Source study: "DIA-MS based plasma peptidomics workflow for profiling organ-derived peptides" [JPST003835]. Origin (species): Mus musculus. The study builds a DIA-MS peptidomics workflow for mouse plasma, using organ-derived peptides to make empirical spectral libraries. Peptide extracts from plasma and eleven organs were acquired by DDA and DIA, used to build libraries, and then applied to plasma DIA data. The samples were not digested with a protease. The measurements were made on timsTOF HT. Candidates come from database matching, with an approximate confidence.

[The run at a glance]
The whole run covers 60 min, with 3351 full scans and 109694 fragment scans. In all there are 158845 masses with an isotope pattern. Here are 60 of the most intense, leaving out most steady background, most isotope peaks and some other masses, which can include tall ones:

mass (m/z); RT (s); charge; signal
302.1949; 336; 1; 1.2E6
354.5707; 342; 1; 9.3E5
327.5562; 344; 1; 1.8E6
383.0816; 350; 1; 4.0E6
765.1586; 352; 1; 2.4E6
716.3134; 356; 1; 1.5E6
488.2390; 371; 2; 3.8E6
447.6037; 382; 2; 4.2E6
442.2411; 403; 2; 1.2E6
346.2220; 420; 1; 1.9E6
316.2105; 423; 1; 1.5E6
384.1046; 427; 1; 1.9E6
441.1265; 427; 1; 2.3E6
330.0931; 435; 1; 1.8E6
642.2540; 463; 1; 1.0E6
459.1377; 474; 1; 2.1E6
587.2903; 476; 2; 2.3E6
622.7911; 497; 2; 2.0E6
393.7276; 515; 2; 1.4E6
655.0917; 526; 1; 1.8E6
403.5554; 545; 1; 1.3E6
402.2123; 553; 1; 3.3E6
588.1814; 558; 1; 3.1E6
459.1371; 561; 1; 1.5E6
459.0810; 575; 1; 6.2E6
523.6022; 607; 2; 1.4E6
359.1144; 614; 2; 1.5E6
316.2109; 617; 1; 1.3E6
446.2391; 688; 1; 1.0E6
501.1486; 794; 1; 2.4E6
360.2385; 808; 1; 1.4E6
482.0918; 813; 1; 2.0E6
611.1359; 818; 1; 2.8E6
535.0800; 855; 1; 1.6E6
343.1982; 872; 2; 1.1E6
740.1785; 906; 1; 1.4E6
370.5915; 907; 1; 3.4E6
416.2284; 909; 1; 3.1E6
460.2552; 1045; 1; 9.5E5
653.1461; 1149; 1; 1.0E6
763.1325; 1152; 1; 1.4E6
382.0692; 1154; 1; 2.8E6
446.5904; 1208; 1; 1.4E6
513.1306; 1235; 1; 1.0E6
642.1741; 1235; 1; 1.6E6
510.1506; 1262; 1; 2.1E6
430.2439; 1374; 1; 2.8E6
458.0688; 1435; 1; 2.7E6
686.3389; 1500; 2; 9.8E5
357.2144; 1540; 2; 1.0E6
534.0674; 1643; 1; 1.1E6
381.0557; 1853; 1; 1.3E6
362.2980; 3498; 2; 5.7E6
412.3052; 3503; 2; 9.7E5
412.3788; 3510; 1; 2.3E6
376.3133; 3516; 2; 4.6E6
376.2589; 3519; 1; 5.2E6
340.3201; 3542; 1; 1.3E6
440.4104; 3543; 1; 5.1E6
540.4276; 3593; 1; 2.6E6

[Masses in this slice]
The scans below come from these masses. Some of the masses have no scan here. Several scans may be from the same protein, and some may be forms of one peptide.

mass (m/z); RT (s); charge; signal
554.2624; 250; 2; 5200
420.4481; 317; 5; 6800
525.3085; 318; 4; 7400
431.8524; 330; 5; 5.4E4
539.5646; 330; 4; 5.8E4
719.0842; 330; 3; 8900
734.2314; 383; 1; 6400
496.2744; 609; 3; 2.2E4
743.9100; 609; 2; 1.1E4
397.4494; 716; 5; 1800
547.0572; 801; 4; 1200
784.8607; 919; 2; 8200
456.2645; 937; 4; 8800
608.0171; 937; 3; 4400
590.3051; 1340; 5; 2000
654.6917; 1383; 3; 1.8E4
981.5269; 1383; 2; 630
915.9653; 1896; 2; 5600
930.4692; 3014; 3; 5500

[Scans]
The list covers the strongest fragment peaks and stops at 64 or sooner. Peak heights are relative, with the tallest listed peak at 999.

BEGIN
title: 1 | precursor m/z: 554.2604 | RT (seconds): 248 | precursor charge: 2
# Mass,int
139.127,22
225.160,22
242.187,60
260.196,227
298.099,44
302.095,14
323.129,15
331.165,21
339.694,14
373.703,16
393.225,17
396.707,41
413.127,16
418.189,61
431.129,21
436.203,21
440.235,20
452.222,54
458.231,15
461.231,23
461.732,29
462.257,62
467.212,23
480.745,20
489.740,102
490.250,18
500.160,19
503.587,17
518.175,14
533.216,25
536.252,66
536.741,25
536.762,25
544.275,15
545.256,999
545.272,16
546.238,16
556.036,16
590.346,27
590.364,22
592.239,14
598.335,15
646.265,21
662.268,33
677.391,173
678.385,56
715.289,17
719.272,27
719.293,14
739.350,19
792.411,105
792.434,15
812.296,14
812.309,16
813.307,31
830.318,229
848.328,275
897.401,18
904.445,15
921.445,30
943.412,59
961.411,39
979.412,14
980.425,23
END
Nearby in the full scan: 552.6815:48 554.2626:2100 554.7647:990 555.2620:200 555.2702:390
Matched peaks:
242.19: y2-H2O
260.20: y2
298.10: b3-H2O
396.71: y7²⁺
413.13: b4-H2O
452.22: y8-H2O²⁺
461.23: y8²⁺
462.26: y4
489.74: y9²⁺
500.16: b5-H2O
518.18: b5
545.26: parent-H2O²⁺
590.35: y5
646.27: b6
677.39: y6
715.29: b7-H2O
792.41: y7
830.32: b8-H2O
848.33: b8
921.45: y8
943.41: b9-H2O
961.41: b9
Leading candidate: EGEDSKSDLK (confidence 0.99)

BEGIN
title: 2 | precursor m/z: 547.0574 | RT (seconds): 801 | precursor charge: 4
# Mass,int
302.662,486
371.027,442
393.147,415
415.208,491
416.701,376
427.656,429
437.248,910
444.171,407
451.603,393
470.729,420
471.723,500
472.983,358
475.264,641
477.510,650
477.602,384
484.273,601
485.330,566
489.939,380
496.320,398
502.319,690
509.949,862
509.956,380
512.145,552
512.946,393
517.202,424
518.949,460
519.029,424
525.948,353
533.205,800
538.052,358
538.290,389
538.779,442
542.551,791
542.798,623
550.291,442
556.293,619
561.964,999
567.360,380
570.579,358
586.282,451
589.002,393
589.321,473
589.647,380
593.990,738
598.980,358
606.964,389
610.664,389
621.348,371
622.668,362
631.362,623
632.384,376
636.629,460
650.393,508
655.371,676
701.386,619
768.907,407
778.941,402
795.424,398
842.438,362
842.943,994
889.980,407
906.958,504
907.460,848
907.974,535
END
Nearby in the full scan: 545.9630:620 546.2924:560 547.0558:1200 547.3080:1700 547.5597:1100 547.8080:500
Matched peaks:
437.25: b12³⁺
502.32: y4
518.95: b15³⁺
542.55: parent-H2O⁴⁺
542.80: parent-NH3⁴⁺
561.96: b16³⁺
631.36: y5
655.37: b12²⁺
701.39: y13²⁺
768.91: b15-H2O²⁺
842.44: b16²⁺
906.96: b17²⁺
907.46: b17²⁺ isotope
Leading candidate: FPRKPSAPKKGDSSAEELKL (confidence 0.90)

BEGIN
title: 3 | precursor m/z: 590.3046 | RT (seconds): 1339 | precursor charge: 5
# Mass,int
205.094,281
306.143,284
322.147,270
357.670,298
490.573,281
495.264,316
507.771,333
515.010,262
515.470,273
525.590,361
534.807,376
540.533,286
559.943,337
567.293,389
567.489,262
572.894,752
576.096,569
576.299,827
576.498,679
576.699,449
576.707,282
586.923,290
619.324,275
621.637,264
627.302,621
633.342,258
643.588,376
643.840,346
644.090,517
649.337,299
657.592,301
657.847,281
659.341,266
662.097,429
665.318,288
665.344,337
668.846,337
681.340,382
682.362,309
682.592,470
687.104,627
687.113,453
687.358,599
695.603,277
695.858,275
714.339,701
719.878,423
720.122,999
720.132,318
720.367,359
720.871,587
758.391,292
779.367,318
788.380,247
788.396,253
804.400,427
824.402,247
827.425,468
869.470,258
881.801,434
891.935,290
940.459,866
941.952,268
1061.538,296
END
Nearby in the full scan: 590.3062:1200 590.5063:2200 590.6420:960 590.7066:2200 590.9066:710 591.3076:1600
Matched peaks:
205.09: y1
306.14: y2
357.67: b7²⁺
534.81: b10²⁺
576.10: y23⁵⁺
576.30: y23⁵⁺ isotope
576.50: y23⁵⁺ 2nd isotope
576.70: y23⁵⁺ 3rd isotope
627.30: y14³⁺
681.34: y10²⁺
714.34: b7
804.40: y6
827.43: b8
891.94: y13²⁺
940.46: y14²⁺
Leading candidate: APSRNGMILKPHFHKDWQQRVDTW (confidence 0.90)

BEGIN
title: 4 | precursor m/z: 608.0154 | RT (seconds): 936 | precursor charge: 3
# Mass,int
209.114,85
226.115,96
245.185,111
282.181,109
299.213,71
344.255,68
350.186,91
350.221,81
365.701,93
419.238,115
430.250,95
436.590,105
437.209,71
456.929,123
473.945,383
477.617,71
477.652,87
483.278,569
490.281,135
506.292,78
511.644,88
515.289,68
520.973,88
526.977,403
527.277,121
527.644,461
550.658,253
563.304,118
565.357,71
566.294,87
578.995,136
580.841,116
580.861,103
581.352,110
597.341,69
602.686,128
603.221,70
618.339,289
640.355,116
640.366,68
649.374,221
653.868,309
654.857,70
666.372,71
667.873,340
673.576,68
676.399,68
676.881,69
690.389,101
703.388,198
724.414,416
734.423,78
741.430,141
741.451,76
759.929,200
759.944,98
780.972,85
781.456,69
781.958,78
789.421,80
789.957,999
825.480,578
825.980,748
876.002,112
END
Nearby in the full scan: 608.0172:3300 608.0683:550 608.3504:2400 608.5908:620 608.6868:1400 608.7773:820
Matched peaks:
226.12: b3-H2O
245.19: y2
282.18: APL internal
344.26: y3
419.24: PLAH internal
526.98: y14³⁺
580.84: y10²⁺
640.37: y11-H2O²⁺
649.37: y11²⁺
690.39: PKDHVL internal
741.43: y13²⁺
781.46: y14-NH3²⁺
781.96: y14-NH3²⁺ isotope
789.42: b15²⁺
789.96: y14²⁺
825.48: y15²⁺
825.98: y15²⁺ isotope
876.00: y16²⁺
Leading candidate: ATAPLAHPNKPKDHVLL (confidence 0.99)

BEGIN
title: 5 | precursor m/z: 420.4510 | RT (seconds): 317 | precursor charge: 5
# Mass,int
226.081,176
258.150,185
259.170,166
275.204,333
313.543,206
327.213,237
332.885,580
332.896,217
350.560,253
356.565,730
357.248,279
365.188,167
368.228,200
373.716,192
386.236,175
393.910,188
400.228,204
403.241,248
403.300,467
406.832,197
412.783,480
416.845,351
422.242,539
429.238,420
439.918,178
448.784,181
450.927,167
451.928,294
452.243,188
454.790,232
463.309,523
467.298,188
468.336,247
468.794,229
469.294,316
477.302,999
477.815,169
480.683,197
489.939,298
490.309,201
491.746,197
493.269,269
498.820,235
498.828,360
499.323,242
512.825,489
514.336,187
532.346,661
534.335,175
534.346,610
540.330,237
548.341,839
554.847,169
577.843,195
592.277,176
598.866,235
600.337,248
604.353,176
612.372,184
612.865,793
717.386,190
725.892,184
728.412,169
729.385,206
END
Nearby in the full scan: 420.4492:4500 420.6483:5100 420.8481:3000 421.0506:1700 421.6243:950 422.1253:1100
Matched peaks:
275.20: y2
403.30: y3
412.78: b7²⁺
416.85: parent-H2O⁵⁺
429.24: y7-NH3²⁺
468.79: b8-NH3²⁺
477.30: b8²⁺
489.94: b13³⁺
493.27: y8-H2O²⁺
512.83: b9²⁺
514.34: y4-H2O
532.35: y4
548.34: b10²⁺
604.35: b11-NH3²⁺
612.87: b11²⁺
725.89: b13-NH3²⁺
Leading candidate: IRAKRAKEAAEQDVEKKK (confidence 0.99)

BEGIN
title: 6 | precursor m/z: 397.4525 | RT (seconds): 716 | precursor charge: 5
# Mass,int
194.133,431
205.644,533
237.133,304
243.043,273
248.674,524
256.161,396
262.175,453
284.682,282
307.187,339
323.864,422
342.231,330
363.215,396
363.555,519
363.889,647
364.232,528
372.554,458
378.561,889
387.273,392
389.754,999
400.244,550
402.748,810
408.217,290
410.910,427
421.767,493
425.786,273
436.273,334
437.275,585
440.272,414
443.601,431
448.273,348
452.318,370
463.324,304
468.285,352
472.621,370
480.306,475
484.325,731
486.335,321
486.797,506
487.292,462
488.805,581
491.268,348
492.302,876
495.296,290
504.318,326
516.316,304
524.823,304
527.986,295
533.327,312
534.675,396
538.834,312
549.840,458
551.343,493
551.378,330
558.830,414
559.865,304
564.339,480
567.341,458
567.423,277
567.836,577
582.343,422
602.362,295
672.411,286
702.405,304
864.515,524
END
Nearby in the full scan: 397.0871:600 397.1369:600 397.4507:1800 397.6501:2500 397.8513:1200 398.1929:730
Matched peaks:
284.68: b5²⁺
378.56: b11³⁺
387.27: y3
402.75: b7-NH3²⁺
410.91: b12³⁺
425.79: y7²⁺
440.27: y12³⁺
472.62: y13³⁺
480.31: b4-NH3
484.33: y4
486.80: b9-NH3²⁺
488.81: y9-H2O²⁺
524.82: y10-NH3²⁺
533.33: y10²⁺
538.83: b10²⁺
551.34: b5-NH3
558.83: b11-NH3²⁺
567.34: b11²⁺
672.41: b13²⁺
Leading candidate: ARRIAPRPASGPIRPIVR (confidence 0.99)

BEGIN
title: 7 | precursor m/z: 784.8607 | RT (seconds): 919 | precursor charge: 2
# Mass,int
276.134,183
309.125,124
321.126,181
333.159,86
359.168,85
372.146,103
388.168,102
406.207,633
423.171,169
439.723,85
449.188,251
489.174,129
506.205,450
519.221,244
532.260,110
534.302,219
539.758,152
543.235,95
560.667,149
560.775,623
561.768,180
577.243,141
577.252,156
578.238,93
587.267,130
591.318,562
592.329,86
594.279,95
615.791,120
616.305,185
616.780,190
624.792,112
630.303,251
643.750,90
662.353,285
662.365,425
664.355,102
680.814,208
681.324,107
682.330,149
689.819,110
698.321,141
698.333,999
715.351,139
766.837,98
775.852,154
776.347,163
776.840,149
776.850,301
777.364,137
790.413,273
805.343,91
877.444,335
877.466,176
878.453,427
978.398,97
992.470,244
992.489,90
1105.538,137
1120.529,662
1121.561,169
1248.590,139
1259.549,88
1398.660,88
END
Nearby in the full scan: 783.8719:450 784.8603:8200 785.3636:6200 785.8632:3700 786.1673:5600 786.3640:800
Matched peaks:
276.13: FQ internal
321.13: b2
406.21: y4
449.19: b3
489.17: b4-NH3
506.21: b4
532.26: y11²⁺
534.30: y5
560.78: y12²⁺
577.24: b5
591.32: y6
615.79: y13-H2O²⁺
624.79: y13²⁺
662.35: y7
689.82: y14-NH3²⁺
698.33: y14²⁺
775.85: parent-H2O²⁺
776.35: parent-NH3²⁺
776.85: parent-NH3²⁺ isotope
790.41: y8
877.44: y9
978.40: b9
992.47: y10
1120.53: y12
1248.59: y13
Leading candidate: [+42.0106]-MFQGADSQAGKSGSR (confidence 0.99)

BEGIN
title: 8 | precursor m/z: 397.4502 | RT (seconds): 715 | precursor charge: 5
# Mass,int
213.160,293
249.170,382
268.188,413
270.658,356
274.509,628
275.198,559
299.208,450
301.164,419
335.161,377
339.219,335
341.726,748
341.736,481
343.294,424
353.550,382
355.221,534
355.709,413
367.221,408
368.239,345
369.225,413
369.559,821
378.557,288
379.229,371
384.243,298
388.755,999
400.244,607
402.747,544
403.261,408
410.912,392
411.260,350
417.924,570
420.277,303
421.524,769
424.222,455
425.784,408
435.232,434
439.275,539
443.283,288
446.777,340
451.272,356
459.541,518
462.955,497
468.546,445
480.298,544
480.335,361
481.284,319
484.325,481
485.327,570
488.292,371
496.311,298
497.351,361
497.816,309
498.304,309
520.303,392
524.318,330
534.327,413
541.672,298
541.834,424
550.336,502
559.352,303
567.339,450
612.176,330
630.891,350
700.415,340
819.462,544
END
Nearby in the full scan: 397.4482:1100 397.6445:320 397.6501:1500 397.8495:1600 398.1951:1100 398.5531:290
Same precursor as scan 6 and at about the same time. Recurring here: scan 6's b11²⁺, b11³⁺, b12³⁺, y4 and y7²⁺.
Matched peaks:
249.17: b4²⁺
274.51: b7³⁺
367.22: b3-NH3
378.56: b11³⁺
384.24: b3
402.75: b7-NH3²⁺
410.91: b12³⁺
411.26: b7²⁺
425.78: y7²⁺
451.27: b8-NH3²⁺
480.30: b4-NH3
484.33: y4
496.31: y14³⁺
497.82: y9²⁺
524.32: y10-H2O²⁺
567.34: b11²⁺
Leading candidate: ARRIAPRPASGPIRPIVR (confidence 0.90)

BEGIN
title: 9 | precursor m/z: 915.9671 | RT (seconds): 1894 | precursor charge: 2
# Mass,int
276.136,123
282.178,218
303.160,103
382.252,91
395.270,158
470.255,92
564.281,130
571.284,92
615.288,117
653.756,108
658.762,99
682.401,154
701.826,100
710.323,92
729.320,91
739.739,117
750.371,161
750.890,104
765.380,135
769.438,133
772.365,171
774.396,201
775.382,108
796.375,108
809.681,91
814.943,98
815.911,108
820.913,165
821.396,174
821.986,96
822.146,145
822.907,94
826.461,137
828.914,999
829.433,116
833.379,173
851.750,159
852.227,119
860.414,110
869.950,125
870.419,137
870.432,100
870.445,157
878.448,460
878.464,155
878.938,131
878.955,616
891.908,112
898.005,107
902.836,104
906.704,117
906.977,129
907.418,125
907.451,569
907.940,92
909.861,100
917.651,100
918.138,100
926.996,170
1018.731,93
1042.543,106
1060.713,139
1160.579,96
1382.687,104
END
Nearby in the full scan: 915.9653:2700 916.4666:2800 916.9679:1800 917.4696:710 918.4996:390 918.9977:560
Matched peaks:
282.18: b3
303.16: y3
395.27: b4
564.28: y5
682.40: b6
710.32: y14-NH3²⁺
769.44: b7
772.37: y7-H2O
775.38: y15²⁺
826.46: b8
828.91: b16²⁺
878.45: b17²⁺
878.96: b17²⁺ isotope
907.45: parent-NH3²⁺
Leading candidate: LPAIMRSGASGPENFQVG (confidence 0.99)

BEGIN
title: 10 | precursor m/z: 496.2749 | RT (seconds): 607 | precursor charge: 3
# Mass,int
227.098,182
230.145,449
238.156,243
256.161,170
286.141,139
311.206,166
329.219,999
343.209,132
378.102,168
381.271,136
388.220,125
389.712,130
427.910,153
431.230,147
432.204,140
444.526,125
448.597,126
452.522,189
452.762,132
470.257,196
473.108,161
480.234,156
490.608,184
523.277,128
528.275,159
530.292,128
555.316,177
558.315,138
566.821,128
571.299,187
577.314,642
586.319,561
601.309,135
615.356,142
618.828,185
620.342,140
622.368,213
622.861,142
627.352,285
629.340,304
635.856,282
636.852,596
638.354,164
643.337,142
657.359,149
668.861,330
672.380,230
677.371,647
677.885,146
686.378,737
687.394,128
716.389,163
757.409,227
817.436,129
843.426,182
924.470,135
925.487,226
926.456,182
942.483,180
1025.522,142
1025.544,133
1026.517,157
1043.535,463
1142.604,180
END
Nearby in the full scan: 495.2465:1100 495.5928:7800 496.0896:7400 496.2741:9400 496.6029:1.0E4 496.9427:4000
Matched peaks:
311.21: b3-H2O
329.22: b3
555.32: b5
577.31: b11-H2O²⁺
586.32: b11²⁺
629.34: y12²⁺
635.86: b12²⁺
638.35: b6-H2O
677.37: b13-H2O²⁺
686.38: b13²⁺
757.41: b7
1043.54: y10-H2O
Leading candidate: TKVPETTQKASVTP (confidence 0.99)

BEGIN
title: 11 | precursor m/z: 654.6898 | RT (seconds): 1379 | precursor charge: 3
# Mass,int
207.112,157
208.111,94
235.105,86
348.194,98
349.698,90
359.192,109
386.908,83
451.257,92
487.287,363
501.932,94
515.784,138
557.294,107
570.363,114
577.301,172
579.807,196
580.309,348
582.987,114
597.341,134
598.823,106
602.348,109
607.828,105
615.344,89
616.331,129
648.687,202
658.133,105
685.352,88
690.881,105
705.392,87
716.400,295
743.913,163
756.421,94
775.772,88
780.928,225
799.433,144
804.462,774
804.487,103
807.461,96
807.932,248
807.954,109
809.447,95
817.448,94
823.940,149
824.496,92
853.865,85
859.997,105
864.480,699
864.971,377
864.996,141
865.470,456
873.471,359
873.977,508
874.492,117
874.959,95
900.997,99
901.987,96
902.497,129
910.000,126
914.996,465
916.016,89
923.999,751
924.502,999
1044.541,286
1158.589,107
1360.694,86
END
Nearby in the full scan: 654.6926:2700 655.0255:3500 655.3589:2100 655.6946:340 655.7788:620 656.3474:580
Relative to scan 10, this peptide measures about 475.24 Da heavier. Moved by the same mass, divided by the ion's charge: scan 10's b3 to 804.46 (b7 here), b11²⁺ to 823.94 (b15²⁺ here), b12²⁺ to 873.47 (b16²⁺ here), b13²⁺ to 924.00 (b17²⁺ here).
Matched peaks:
207.11: a2
235.11: b2
348.19: b3
359.19: ASVT internal
451.26: b8²⁺
515.78: b9²⁺
557.29: b10-H2O²⁺
577.30: b5
579.81: y11²⁺
602.35: y6
607.83: b11-H2O²⁺
648.69: parent-H2O³⁺
685.35: PETTQK internal
705.39: b6
743.91: y14²⁺
799.43: y15-NH3²⁺
804.46: b7
807.93: y15²⁺
823.94: b15²⁺
864.48: y16²⁺
864.97: b16-NH3²⁺
865.47: b16-NH3²⁺ isotope
873.47: b16²⁺
873.98: b16²⁺ isotope
915.00: b17-H2O²⁺
924.00: b17²⁺
924.50: b17²⁺ isotope
1044.54: y10-NH3
1158.59: y11
1360.69: b12
Leading candidate: SFLQTKVPETTQKASVTP (confidence 0.99)

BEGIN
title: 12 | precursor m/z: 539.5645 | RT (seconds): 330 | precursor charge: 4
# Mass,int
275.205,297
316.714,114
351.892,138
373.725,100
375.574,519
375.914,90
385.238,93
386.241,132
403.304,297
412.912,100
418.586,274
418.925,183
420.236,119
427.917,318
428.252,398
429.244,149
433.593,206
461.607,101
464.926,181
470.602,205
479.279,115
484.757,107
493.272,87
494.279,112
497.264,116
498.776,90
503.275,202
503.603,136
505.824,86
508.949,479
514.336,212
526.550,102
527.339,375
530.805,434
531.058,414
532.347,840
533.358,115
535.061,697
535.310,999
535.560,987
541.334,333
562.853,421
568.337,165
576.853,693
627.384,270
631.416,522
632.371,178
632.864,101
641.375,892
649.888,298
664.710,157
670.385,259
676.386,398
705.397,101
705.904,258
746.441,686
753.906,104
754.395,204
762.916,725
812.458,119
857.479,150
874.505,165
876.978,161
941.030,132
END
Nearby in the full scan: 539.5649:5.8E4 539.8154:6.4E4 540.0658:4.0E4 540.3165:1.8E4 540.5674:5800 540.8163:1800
Relative to scan 5, the neutral mass is about 57.01 Da heavier. Recurring here: scan 5's y2, y3 and y4. Moved by the same mass, divided by the ion's charge: that scan's b9²⁺ to 541.33 (b10²⁺ here), b10²⁺ to 576.85 (b11²⁺ here), b11²⁺ to 641.38 (b12²⁺ here), b13³⁺ to 508.95 (b14³⁺ here).
Matched peaks:
275.21: y2
373.73: y6²⁺
386.24: EKK internal
403.30: y3
427.92: b12³⁺
428.25: b12³⁺ isotope
429.24: y7-NH3²⁺
470.60: b13³⁺
493.27: y8-H2O²⁺
505.82: b9²⁺
508.95: b14³⁺
514.34: y4-H2O
532.35: y4
535.06: parent-H2O⁴⁺
535.31: parent-NH3⁴⁺
535.56: parent-NH3⁴⁺ isotope
541.33: b10²⁺
568.34: b11-NH3²⁺
576.85: b11²⁺
631.42: y5
632.37: b12-H2O²⁺
632.86: b12-NH3²⁺
641.38: b12²⁺
670.39: b18³⁺
705.40: b13²⁺
746.44: y6
753.91: b14-H2O²⁺
754.40: b14-NH3²⁺
762.92: b14²⁺
812.46: b15²⁺
857.48: y7-NH3
874.51: y7
876.98: b16²⁺
941.03: b17²⁺
Leading candidate: GIRAKRAKEAAEQDVEKKK (confidence 0.99)

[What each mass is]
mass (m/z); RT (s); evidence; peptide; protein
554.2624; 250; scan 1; EGEDSKSDLK; Jpt2
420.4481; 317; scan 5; IRAKRAKEAAEQDVEKKK; Rpl13
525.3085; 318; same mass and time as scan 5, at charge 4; IRAKRAKEAAEQDVEKKK; Rpl13
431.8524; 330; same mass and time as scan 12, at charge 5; GIRAKRAKEAAEQDVEKKK; Rpl13
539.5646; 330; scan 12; GIRAKRAKEAAEQDVEKKK; Rpl13
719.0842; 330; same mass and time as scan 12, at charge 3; GIRAKRAKEAAEQDVEKKK; Rpl13
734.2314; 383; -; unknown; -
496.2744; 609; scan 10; TKVPETTQKASVTP; Ak3
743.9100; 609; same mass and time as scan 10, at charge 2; TKVPETTQKASVTP; Ak3
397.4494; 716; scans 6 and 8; ARRIAPRPASGPIRPIVR; Rpl13
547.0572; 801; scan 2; FPRKPSAPKKGDSSAEELKL; Rpl13
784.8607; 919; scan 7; [+42.0106]-MFQGADSQAGKSGSR; Jpt2
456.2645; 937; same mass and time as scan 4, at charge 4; ATAPLAHPNKPKDHVLL; Jpt2
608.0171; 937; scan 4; ATAPLAHPNKPKDHVLL; Jpt2
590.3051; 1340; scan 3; APSRNGMILKPHFHKDWQQRVDTW; Rpl13
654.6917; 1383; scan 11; SFLQTKVPETTQKASVTP; Ak3
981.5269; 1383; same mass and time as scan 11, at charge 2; SFLQTKVPETTQKASVTP; Ak3
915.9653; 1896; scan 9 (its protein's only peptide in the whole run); LPAIMRSGASGPENFQVG; Tln1 (rests on one peptide)
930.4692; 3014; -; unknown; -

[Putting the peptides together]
- Scans 1, 4 and 7: 3 peptides of Jupiter microtubule associated homolog 2 (Jpt2, Q6PGH2). These scans cover residues 1-15, 101-117 and 119-128 of its 190 residues.
- Scans 2, 3, 5, 6, 8 and 12: 5 peptides of Large ribosomal subunit protein eL13 (Rpl13, P47963). These scans cover residues 2-25, 43-60, 127-146 and 193-211 of its 211 residues.
- Scans 10 and 11: 2 peptides of GTP:AMP phosphotransferase AK3, mitochondrial (Ak3, Q9WTP7). These scans cover residues 210-227 of its 227 residues.